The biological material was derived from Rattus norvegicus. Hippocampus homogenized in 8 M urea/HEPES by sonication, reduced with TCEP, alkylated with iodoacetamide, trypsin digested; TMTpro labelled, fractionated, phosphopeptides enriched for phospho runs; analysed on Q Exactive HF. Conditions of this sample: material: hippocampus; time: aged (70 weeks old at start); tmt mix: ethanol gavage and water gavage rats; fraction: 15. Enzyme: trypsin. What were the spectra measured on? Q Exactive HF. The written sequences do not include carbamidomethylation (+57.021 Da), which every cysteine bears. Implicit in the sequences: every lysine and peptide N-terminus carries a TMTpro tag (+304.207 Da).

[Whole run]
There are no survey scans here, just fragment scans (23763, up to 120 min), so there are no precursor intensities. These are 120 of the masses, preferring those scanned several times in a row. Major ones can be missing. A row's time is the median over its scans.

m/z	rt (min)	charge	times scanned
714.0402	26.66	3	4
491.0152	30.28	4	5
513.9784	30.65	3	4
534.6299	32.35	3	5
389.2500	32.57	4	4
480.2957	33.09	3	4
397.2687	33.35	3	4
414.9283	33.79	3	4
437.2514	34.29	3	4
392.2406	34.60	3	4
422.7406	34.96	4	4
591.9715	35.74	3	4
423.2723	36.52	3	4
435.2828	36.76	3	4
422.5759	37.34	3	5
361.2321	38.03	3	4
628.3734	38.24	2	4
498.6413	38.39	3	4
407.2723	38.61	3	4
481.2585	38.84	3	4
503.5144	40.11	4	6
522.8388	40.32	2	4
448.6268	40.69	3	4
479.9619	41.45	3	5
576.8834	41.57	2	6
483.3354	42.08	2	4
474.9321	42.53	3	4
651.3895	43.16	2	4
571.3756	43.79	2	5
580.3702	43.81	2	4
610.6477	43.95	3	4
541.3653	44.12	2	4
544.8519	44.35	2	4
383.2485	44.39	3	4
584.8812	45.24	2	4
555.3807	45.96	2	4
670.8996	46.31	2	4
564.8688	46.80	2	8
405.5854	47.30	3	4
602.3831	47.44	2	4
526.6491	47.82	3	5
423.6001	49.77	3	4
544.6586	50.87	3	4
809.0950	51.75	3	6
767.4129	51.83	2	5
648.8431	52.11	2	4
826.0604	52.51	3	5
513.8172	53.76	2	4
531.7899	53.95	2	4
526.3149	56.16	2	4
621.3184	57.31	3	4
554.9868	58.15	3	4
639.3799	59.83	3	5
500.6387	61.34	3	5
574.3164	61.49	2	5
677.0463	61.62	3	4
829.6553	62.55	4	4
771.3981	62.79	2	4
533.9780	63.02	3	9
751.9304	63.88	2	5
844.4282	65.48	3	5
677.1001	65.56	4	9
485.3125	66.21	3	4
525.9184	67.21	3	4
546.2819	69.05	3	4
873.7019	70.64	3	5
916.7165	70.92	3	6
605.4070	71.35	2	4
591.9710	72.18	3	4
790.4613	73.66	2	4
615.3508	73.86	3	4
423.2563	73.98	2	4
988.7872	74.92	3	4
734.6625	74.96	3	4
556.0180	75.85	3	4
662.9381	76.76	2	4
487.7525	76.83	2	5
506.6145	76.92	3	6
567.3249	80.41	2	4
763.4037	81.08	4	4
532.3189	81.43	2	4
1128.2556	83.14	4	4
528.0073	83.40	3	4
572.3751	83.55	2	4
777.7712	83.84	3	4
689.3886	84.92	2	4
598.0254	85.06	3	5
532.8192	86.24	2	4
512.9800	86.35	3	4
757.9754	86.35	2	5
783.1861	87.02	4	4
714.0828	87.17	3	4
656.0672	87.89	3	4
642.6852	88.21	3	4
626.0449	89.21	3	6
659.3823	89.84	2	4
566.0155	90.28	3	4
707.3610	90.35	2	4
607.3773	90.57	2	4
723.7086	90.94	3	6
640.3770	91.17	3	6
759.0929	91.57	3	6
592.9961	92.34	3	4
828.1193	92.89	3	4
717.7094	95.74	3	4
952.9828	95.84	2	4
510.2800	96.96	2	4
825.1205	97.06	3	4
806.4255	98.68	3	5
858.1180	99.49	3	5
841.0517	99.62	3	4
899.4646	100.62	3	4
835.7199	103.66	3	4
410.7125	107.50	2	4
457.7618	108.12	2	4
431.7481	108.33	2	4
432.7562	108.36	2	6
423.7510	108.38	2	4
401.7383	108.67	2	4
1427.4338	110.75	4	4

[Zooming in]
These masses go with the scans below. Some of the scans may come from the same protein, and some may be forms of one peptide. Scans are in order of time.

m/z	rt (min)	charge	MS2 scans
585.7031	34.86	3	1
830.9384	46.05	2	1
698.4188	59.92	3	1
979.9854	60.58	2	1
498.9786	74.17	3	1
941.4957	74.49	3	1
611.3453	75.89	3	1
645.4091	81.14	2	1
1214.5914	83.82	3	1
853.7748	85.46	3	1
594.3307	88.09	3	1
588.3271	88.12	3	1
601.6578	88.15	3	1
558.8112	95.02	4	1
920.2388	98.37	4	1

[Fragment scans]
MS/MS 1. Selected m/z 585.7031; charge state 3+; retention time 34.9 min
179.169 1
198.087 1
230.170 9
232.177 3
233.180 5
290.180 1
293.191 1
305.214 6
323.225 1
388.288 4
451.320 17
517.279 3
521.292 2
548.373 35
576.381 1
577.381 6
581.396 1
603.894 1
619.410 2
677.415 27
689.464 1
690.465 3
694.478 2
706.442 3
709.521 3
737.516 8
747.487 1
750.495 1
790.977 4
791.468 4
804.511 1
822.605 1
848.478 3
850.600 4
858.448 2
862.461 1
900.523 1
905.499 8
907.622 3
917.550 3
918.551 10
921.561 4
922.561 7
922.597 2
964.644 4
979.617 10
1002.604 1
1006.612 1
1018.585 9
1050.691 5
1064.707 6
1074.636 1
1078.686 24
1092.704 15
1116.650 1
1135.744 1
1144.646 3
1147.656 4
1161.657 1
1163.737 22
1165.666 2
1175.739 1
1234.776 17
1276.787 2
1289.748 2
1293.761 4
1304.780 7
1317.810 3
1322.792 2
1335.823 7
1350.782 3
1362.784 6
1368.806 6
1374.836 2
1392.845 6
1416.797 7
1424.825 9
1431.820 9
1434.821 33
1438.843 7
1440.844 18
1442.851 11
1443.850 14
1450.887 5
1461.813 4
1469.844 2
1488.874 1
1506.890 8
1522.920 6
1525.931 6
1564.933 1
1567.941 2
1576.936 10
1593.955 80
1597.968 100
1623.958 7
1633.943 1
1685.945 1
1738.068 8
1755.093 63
Sequences that fit:
- KLGGNPEK | firm
Identified fragments:
y1: 451.32
y3: 677.42
y5: 848.48
y6: 905.50
y7: 1018.59
b1: 737.52
b2: 850.60
b3: 907.62
b4: 964.64
b5: 1078.69
b6: 1175.74
b7: 1304.78
a1: 709.52
a2: 822.61
a5: 1050.69
a7: 1276.79
parent: 1755.09
tag ion: 305.21

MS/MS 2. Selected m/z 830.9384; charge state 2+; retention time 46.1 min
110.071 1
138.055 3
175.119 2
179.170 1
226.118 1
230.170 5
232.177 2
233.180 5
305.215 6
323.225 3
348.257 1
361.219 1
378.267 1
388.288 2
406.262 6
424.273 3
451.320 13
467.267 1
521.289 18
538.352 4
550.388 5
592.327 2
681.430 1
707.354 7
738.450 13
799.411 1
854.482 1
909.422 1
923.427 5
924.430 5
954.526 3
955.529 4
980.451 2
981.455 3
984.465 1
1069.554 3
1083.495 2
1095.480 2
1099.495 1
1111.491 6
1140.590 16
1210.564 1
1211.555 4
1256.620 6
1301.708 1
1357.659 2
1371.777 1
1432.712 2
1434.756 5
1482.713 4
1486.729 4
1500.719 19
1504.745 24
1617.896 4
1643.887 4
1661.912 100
Sequences that fit:
- TN(deam)ADTDGMVK | firm
Identified fragments:
y1: 451.32
y2: 550.39
y3: 681.43
y4: 738.45
y6: 954.53
y7: 1069.55
y8: 1140.59
b1: 406.26
b2: 521.29
b3: 592.33
b4: 707.35
b6: 923.43
b7: 980.45
b8: 1111.49
b9: 1210.56
a1: 378.27
a8: 1083.50
tag ion: 305.22
b6 13C: 924.43

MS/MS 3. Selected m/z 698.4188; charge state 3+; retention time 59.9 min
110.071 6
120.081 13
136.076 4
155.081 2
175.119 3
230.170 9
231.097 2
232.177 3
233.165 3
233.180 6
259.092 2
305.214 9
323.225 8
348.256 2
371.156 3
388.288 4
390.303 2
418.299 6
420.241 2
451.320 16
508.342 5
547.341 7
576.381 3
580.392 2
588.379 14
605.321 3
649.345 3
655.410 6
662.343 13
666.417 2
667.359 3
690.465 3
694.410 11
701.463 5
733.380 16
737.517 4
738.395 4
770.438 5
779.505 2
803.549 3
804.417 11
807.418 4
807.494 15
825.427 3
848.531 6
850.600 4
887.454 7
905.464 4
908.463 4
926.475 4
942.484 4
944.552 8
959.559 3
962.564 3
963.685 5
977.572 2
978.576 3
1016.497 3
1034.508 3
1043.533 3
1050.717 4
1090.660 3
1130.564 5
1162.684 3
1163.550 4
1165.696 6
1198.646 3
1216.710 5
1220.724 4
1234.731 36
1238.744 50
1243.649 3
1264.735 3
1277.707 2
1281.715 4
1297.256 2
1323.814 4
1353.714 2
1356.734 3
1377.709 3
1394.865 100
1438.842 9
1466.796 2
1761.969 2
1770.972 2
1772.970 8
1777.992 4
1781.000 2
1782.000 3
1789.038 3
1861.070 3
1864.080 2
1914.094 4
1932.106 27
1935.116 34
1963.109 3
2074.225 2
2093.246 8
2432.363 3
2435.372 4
Sequences that fit:
- KLLSTGDDFGK | good
Identified fragments:
y1: 451.32
y2: 508.34
y3: 655.41
y4: 770.44
y6: 942.48
y7: 1043.53
y8: 1130.56
y9: 1243.65
y10: 1356.73
b1: 737.52
b2: 850.60
b3: 963.69
b4: 1050.72
b5++: 576.38
b7: 1323.81
b8: 1438.84
parent: 2093.25
immonium F: 120.08
tag ion: 305.21

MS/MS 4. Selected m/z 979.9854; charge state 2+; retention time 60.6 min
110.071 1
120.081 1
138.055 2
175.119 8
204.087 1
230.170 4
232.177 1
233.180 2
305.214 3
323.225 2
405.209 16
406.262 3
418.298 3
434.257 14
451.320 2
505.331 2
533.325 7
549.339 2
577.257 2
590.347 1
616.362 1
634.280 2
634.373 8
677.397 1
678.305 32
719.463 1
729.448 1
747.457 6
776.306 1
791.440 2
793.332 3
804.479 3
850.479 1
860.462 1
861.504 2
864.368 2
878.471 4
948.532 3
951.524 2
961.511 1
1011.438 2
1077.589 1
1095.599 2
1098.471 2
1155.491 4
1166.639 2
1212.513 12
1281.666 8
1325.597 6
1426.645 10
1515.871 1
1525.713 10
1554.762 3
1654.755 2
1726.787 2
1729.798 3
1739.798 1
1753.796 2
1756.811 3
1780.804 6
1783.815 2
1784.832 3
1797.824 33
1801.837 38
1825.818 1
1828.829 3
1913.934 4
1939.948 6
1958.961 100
Sequences that fit:
- EVTLGGSFADTGDTER | firm
Identified fragments:
y1: 175.12
y3: 405.21
y5: 577.26
y6: 678.31
y7: 793.33
y8: 864.37
y9: 1011.44
y10: 1098.47
y11: 1155.49
y12: 1212.51
y13: 1325.60
y14: 1426.65
y15: 1525.71
b1: 434.26
b2: 533.33
b3: 634.37
b4: 747.46
b5: 804.48
b6: 861.50
b7: 948.53
b8: 1095.60
b9: 1166.64
b10: 1281.67
b13: 1554.76
y7-NH3: 776.31
b3-H2O: 616.36
b4-H2O: 729.45
b8-H2O: 1077.59
a1: 406.26
a2: 505.33
a4: 719.46
parent: 1958.96
immonium F: 120.08
tag ion: 305.21

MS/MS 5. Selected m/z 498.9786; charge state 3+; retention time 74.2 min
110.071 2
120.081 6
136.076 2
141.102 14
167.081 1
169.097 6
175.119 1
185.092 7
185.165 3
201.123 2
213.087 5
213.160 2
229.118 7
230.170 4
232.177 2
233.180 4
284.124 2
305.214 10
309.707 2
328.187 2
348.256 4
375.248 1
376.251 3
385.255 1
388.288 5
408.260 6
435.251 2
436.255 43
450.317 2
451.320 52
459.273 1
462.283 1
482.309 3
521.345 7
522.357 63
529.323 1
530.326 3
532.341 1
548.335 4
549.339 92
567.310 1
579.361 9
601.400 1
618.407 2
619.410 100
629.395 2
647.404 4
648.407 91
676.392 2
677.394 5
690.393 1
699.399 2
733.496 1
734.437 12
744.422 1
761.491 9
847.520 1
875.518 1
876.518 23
Sequences that fit:
- MLVIDPAK | firm
Identified fragments:
y1: 451.32
y2: 522.36
y3: 619.41
y4: 734.44
y5: 847.52
b1: 436.26
b2: 549.34
b3: 648.41
b4: 761.49
b5: 876.52
y3-H2O: 601.40
a1: 408.26
a2: 521.35
a4: 733.50
int PA-CO: 141.10
int PA: 169.10
int DP-CO: 185.09
int LV-CO: 185.17
int ID-CO: 201.12
int DP: 213.09
int LV: 213.16
int ID: 229.12
int DPA: 284.12
int VID: 328.19
tag ion: 305.21

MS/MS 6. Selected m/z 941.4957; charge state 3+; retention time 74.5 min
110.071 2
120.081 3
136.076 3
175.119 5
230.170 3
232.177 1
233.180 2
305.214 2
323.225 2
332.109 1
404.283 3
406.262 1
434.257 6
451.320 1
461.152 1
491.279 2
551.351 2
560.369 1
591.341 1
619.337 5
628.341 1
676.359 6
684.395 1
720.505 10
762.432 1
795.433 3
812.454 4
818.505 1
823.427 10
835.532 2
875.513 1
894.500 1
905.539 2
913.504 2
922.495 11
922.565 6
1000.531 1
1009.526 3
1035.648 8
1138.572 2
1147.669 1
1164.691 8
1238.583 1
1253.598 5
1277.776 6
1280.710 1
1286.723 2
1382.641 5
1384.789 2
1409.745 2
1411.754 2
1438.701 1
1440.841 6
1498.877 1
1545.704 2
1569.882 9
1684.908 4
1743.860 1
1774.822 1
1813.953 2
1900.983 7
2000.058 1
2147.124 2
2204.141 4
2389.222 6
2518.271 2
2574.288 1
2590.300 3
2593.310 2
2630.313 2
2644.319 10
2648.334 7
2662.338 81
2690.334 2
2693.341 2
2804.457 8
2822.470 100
Sequences that fit:
- EGQGFVSEDEYLEISDIKR | firm
Identified fragments:
y1: 175.12
y3: 720.51
y4: 835.53
y5: 922.57
y6: 1035.65
y7: 1164.69
y8: 1277.78
y9: 1440.84
y10: 1569.88
y11: 1684.91
y12: 1813.95
y13: 1900.98
y14: 2000.06
y14++: 1000.53
y15: 2147.12
y16: 2204.14
y18: 2389.22
b1: 434.26
b2: 491.28
b3: 619.34
b4: 676.36
b5: 823.43
b6: 922.50
b7: 1009.53
b8: 1138.57
b9: 1253.60
b10: 1382.64
b11: 1545.70
y4-NH3: 818.51
y5-NH3: 905.54
y7-NH3: 1147.67
a1: 406.26
a3: 591.34
a5: 795.43
a6: 894.50
parent: 2822.47
int SED: 332.11
int SEDE: 461.15
immonium F: 120.08
immonium Y: 136.08
tag ion: 305.21

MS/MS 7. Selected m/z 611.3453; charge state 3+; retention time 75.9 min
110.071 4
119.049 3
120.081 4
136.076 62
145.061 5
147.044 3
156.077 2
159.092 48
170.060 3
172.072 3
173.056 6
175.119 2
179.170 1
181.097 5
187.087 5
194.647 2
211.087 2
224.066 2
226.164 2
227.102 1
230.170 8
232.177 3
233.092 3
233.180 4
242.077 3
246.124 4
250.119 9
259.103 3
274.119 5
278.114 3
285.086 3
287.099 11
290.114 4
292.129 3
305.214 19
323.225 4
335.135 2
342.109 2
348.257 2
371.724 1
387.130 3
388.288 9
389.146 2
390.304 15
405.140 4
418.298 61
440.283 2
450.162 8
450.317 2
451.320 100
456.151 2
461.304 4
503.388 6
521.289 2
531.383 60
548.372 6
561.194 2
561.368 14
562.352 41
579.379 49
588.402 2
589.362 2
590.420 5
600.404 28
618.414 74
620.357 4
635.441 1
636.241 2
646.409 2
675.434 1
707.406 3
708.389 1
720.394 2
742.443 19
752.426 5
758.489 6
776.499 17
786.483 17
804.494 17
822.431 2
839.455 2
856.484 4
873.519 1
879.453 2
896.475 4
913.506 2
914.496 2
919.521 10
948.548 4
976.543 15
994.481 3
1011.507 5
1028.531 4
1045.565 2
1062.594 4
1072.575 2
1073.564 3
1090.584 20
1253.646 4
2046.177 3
Sequences that fit:
- LISWN(deam)GNYQK | firm
Identified fragments:
y1: 451.32
y1++: 226.16
y2: 579.38
y3: 742.44
y3++: 371.72
y4: 856.48
y5: 913.51
y6: 1028.53
b1: 418.30
b2: 531.38
b3: 618.41
b4: 804.49
b5: 919.52
b6: 976.54
b7: 1090.58
b8: 1253.65
y2-H2O: 561.37
y2-NH3: 562.35
y4-NH3: 839.46
y5-NH3: 896.48
y6-NH3: 1011.51
b3-H2O: 600.40
b4-H2O: 786.48
b7-H2O: 1072.58
b7-NH3: 1073.56
a1: 390.30
a2: 503.39
a3: 590.42
a4: 776.50
a6: 948.55
a7: 1062.59
int N(deam)G-CO: 145.06
int GN: 172.07
int N(deam)G: 173.06
int SW-CO: 246.12
int NY-CO: 250.12
int SW: 274.12
int NY: 278.11
int N(deam)GN: 287.10
int YQ: 292.13
int GNY: 335.14
int SWN(deam): 389.15
int N(deam)GNY: 450.16
immonium Y: 136.08
immonium W: 159.09
tag ion: 305.21

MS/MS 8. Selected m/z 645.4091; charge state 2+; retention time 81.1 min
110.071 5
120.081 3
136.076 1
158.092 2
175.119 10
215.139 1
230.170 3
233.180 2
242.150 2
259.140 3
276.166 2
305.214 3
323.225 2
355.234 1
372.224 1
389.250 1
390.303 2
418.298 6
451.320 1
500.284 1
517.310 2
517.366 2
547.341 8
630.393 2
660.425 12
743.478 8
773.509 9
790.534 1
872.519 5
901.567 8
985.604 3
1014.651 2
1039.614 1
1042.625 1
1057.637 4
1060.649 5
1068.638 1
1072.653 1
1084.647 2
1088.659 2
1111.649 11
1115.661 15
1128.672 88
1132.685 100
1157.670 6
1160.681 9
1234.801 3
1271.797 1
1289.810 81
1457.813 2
Sequences that fit:
- LEILQLTR | firm
Identified fragments:
y1: 175.12
y2: 276.17
y3: 389.25
y4: 517.31
y5: 630.39
y6: 743.48
y7: 872.52
b1: 418.30
b2: 547.34
b3: 660.43
b4: 773.51
b5: 901.57
b6: 1014.65
y1-NH3: 158.09
y2-NH3: 259.14
y3-NH3: 372.22
y4-NH3: 500.28
a1: 390.30
parent: 1289.81
tag ion: 305.21

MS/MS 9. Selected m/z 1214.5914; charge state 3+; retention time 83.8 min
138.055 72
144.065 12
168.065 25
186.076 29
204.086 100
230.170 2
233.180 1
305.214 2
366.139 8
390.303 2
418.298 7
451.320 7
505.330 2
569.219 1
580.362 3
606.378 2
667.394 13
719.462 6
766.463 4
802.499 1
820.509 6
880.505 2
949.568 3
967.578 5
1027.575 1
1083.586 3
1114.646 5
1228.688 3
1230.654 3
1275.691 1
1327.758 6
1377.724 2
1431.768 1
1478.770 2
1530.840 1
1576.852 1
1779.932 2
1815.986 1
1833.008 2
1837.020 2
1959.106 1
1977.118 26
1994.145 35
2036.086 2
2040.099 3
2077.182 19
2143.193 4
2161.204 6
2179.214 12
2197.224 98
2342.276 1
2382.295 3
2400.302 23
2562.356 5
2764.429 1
Sequences that fit:
- ISTLTFFNVSEK, glycosylated (about 1648 Da of glycan, composition uncertain) | good
Identified fragments:
y1: 451.32
y2: 580.36
y3: 667.39
y4: 766.46
y5: 880.51
y6: 1027.58
y8: 1275.69
y11: 1576.85
b1: 418.30
b2: 505.33
b3: 606.38
b4: 719.46
b5: 820.51
b6: 967.58
b7: 1114.65
b8: 1228.69
b9: 1327.76
b5-H2O: 802.50
b6-H2O: 949.57
a1: 390.30
HexNAc fragment oxonium: 138.06
HexNAc fragment oxonium: 144.07
HexNAc-2H2O oxonium: 168.07
HexNAc-H2O oxonium: 186.08
HexNAc oxonium: 204.09
HexHexNAc oxonium: 366.14
Y0: 1994.15
Y1: 2197.22
Y2: 2400.30
Y3: 2562.36
tag ion: 305.21

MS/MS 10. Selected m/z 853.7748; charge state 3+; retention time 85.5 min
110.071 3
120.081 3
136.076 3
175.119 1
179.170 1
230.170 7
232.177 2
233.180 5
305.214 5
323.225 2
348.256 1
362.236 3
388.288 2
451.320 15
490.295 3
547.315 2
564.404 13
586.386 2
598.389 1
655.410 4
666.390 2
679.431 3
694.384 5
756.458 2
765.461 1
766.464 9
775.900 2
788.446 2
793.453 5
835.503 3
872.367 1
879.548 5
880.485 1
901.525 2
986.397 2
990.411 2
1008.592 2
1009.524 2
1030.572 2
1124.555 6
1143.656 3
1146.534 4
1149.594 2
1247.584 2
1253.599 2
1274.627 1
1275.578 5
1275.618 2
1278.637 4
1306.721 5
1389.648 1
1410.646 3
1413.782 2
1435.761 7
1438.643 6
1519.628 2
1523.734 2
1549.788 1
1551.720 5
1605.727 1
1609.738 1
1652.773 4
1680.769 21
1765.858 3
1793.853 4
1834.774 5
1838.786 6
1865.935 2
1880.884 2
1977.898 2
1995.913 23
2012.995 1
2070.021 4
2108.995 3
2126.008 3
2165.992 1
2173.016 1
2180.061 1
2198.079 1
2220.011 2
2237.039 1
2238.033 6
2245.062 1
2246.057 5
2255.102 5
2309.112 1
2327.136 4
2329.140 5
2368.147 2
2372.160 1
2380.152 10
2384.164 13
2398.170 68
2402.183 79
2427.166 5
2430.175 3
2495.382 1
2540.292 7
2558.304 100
Sequences that fit:
- GQGFVSEDEYLEISDIK plus a sodium ion in place of a proton (+21.982 Da), site not determined | good
Identified fragments:
y1: 451.32
y2: 564.40
y3: 679.43
y4: 766.46
y5: 879.55
y6: 1008.59
y9: 1435.76
y10++: 775.90
y13: 1865.94
y14: 2013.00
y15: 2070.02
y16: 2198.08
b1: 362.24
b2: 490.30
b3: 547.32
b4: 694.38
b5: 793.45
b6: 880.49
b7: 1009.52
b8: 1124.56
b9: 1275.58
b10: 1438.64
b11: 1551.72
b12: 1680.77
b13: 1793.85
b14: 1880.88
b15: 1995.91
b16: 2109.00
y16-H2O: 2180.06
b15-H2O: 1977.90
a4: 666.39
a5: 765.46
a9: 1247.58
a10: 1410.65
a11: 1523.73
a12: 1652.77
a13: 1765.86
immonium F: 120.08
immonium Y: 136.08
tag ion: 305.21

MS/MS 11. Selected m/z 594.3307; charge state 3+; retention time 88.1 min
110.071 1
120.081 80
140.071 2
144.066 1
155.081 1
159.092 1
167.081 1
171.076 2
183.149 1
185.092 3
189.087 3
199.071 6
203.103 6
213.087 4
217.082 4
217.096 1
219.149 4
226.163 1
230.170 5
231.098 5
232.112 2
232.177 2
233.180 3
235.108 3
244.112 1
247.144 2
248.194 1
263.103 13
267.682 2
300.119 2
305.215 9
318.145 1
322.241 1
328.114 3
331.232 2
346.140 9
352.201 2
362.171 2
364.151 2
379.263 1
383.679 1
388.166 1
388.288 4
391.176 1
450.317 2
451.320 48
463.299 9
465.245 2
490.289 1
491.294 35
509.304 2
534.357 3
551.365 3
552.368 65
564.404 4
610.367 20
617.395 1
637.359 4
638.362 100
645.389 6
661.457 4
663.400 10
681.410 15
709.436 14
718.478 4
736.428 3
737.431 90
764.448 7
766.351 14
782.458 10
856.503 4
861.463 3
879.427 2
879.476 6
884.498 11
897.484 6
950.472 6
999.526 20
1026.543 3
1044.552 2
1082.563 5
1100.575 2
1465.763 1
Sequences that fit:
- WFVFDTETK | firm
Identified fragments:
y1: 451.32
y1++: 226.16
y2: 552.37
y3: 681.41
y4: 782.46
y5: 897.48
y6: 1044.55
b1: 491.29
b2: 638.36
b3: 737.43
b4: 884.50
b5: 999.53
b6: 1100.58
y2-H2O: 534.36
y2-H2O++: 267.68
y3-H2O: 663.40
y4-H2O: 764.45
y5-H2O: 879.48
y6-H2O: 1026.54
b6-H2O: 1082.56
a1: 463.30
a2: 610.37
a3: 709.44
a4: 856.50
int DT-CO: 189.09
int DT-H2O: 199.07
int TE-CO: 203.10
int TE-H2O: 213.09
int DT: 217.08
int FV-CO: 219.15
int TE: 231.10
int FD-CO: 235.11
int FV: 247.14
int FD: 263.10
int FDT-H2O: 346.14
int VFD: 362.17
int FDT: 364.15
immonium F: 120.08
immonium W: 159.09
tag ion: 305.22

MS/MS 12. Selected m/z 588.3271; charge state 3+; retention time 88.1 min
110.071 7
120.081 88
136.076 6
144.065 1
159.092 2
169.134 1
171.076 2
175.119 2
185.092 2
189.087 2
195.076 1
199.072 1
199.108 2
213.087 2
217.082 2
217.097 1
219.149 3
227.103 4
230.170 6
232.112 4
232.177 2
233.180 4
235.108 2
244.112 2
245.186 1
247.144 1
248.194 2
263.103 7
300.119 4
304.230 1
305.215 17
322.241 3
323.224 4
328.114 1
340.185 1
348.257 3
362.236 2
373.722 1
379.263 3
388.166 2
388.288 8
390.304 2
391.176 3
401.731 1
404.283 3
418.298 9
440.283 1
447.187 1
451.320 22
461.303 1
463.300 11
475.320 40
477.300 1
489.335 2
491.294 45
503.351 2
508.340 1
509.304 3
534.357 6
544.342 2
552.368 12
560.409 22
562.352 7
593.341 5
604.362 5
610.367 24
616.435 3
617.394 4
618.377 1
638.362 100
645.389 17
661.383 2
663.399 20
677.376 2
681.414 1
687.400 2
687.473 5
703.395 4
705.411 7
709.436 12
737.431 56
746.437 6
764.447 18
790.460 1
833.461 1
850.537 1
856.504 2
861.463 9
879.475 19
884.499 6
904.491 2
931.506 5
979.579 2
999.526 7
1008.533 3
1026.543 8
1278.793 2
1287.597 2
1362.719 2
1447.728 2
Against scan 11, the neutral mass is about 18.01 Da lighter. Shared peaks include scan 11's b1, b2, b3, b4, b5, y1 and y2. Shifted by that mass: that scan's y3 to 663.40, y4 to 764.45, y5 to 879.48, y6 to 1026.54.
Sequences that fit:
- WFVFDTE(-h2o)TK | tentative
- WFVFDT(-h2o)ETK | speculative
- WFVFDTET(-h2o)K | speculative
Identified fragments (top candidate):
y1: 451.32
y2: 552.37
y3: 663.40
y4: 764.45
y5: 879.48
y6: 1026.54
b1: 491.29
b2: 638.36
b3: 737.43
b4: 884.50
b5: 999.53
y2-H2O: 534.36
y3-H2O: 645.39
y4-H2O: 746.44
y4-H2O++: 373.72
y5-H2O: 861.46
y6-H2O: 1008.53
a1: 463.30
a2: 610.37
a3: 709.44
a4: 856.50
int TE(-h2o)-CO: 185.09
int DT-CO: 189.09
int TE(-h2o)-H2O: 195.08
int DT-H2O: 199.07
int TE(-h2o): 213.09
int DT: 217.08
int FV-CO: 219.15
int FD-CO: 235.11
int FV: 247.14
int FD: 263.10
int DTE(-h2o): 328.11
immonium F: 120.08
immonium W: 159.09
tag ion: 305.22

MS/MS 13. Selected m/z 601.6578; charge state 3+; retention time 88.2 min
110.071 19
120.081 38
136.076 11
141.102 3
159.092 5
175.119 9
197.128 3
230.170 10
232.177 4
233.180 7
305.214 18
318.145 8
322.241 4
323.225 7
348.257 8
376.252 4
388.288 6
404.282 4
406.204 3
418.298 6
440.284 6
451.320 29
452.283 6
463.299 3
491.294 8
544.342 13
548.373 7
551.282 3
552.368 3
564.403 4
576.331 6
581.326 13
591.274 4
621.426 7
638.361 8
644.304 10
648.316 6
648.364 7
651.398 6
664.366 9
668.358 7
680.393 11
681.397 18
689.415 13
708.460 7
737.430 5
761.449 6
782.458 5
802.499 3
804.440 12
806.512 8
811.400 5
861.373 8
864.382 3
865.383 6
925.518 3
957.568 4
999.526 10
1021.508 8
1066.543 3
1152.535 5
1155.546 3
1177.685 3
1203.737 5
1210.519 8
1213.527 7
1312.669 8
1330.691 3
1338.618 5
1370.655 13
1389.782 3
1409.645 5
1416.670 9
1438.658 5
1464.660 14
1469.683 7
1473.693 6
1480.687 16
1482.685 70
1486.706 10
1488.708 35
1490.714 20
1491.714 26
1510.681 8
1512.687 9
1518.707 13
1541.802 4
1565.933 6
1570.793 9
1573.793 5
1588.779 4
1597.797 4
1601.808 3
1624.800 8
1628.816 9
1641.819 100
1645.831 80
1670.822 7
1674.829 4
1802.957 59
Sequences that fit:
- WFVFDTETK and a sodium ion in place of a proton (+21.982 Da), position not fixed by the fragments | tentative
Identified fragments:
y1: 451.32
y2: 552.37
y4: 782.46
y6: 1066.54
y8: 1312.67
b1: 491.29
b2: 638.36
b3: 737.43
b5: 1021.51
a1: 463.30
parent: 1802.96
immonium F: 120.08
immonium W: 159.09
tag ion: 305.21

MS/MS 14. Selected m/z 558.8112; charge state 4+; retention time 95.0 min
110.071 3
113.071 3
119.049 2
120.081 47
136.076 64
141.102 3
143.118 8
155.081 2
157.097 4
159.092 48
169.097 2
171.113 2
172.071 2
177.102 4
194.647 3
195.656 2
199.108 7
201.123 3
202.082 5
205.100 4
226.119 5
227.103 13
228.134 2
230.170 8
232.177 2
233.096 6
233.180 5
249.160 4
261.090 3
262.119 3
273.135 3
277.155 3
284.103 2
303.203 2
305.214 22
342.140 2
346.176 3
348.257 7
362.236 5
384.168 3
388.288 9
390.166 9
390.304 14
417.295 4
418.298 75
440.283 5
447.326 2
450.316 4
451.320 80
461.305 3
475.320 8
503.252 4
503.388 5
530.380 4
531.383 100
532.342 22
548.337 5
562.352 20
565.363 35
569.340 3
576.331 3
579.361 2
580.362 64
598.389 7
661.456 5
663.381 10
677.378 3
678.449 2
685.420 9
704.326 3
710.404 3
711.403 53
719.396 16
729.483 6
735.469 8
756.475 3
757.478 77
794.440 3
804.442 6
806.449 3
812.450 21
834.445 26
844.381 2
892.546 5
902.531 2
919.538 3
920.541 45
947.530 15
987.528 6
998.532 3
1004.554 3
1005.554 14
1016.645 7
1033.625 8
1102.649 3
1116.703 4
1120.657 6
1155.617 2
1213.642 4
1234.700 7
Sequences that fit:
- ILPEYLSNWTMEK | firm
Identified fragments:
y1: 451.32
y2: 580.36
y3: 711.40
y4: 812.45
y5: 998.53
b1: 418.30
b2: 531.38
b4: 757.48
b5: 920.54
b6: 1033.63
b7: 1120.66
b8: 1234.70
y2-H2O: 562.35
y4-H2O: 794.44
b5-H2O: 902.53
b7-H2O: 1102.65
a1: 390.30
a2: 503.39
a4: 729.48
a5: 892.55
int PE-CO: 199.11
int LS: 201.12
int SN: 202.08
int TM-CO: 205.10
int PE: 227.10
int TM: 233.10
int YL-CO: 249.16
int ME: 261.09
int YL: 277.16
int PEY: 390.17
int LPEY: 503.25
int PEYLSN: 704.33
immonium Y: 136.08
immonium W: 159.09
tag ion: 305.21

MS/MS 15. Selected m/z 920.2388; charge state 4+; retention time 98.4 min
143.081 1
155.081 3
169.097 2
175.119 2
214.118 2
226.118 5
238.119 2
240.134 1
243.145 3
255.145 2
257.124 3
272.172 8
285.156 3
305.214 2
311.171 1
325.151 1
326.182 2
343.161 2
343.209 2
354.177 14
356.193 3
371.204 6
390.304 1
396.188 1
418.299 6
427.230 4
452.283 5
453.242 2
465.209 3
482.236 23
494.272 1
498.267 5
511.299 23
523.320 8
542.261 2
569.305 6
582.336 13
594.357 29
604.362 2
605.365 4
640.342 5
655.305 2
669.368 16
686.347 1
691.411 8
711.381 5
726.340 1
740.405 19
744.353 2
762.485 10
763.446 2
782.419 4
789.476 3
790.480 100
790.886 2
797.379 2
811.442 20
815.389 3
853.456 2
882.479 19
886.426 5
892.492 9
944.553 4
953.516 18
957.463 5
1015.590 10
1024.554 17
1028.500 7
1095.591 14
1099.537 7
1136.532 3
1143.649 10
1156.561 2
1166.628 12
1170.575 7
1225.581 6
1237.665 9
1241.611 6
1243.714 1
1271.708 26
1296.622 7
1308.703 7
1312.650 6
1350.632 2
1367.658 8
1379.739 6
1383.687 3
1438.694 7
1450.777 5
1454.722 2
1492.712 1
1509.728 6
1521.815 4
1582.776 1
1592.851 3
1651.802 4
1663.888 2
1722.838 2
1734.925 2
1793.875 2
Sequences that fit:
- FAAPVPGAQQPSASASTAAAAAAAAAAAAAAAASAPAAPR | firm
Identified fragments:
y1: 175.12
y2: 272.17
y3: 343.21
y5: 511.30
y6: 582.34
y7: 669.37
y8: 740.41
y9: 811.44
y10: 882.48
y11: 953.52
y12: 1024.55
y13: 1095.59
y14: 1166.63
y15: 1237.67
y16: 1308.70
y17: 1379.74
y18: 1450.78
y19: 1521.82
y20: 1592.85
y21: 1663.89
y22: 1734.93
b1: 452.28
b2: 523.32
b3: 594.36
b4: 691.41
b5: 790.48
b7: 944.55
b8: 1015.59
b9: 1143.65
b10: 1271.71
y2-NH3: 255.15
y3-NH3: 326.18
y5-NH3: 494.27
a5: 762.49
a10: 1243.71
int AA: 143.08
int PG: 155.08
int AP: 169.10
int AAA: 214.12
int QP: 226.12
int AAP: 240.13
int QQ: 257.12
int AAAA: 285.16
int APAA: 311.17
int PSAS: 343.16
int QQP: 354.18
int PGAQQ: 482.24
tag ion: 305.21

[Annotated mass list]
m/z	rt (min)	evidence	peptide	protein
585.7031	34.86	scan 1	KLGGNPEK	Aco1
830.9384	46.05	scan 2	TN(deam)ADTDGMVK	Dld
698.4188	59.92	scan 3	KLLSTGDDFGK	Eml1
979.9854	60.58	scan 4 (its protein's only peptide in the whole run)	EVTLGGSFADTGDTER	Aftph (rests on one peptide)
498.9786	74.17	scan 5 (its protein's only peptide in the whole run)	MLVIDPAK	Mapk10 (rests on one peptide)
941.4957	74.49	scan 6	EGQGFVSEDEYLEISDIKR	Opcml
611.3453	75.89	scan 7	LISWN(deam)GNYQK	Eml1
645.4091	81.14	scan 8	LEILQLTR	Uncharacterized protein C6orf136 homolog (Q6MG12)
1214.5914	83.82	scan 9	ISTLTFFNVSEK plus an N-glycan near 1648 Da; its composition is open	Opcml
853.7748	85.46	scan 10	GQGFVSEDEYLEISDIK, carrying a sodium ion in place of a proton (+21.982 Da) at an undetermined site	Opcml
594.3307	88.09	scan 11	WFVFDTETK	Eml1
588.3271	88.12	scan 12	WFVFDTE(-h2o)TK (site uncertain)	Eml1
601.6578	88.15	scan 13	WFVFDTETK and a sodium ion in place of a proton (+21.982 Da), position not fixed by the fragments (only a guess)	Eml1, if the peptide is right
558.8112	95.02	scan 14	ILPEYLSNWTMEK	Aifm1
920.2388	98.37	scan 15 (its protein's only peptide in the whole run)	FAAPVPGAQQPSASASTAAAAAAAAAAAAAAAASAPAAPR	Znrf2 (rests on one peptide)

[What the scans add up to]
- Scans 3, 7, 11 and 12: 3 peptides of Echinoderm microtubule-associated protein-like 1 (Eml1, Q4V8C3). These scans cover residues 483-492, 607-615 and 751-761 of its 814 residues. Scan 13 may belong here too.
- Scans 6, 9 and 10: 3 peptides of Opioid-binding protein/cell adhesion molecule (Opcml, P32736). These scans cover residues 176-194 and 278-289 of its 345 residues.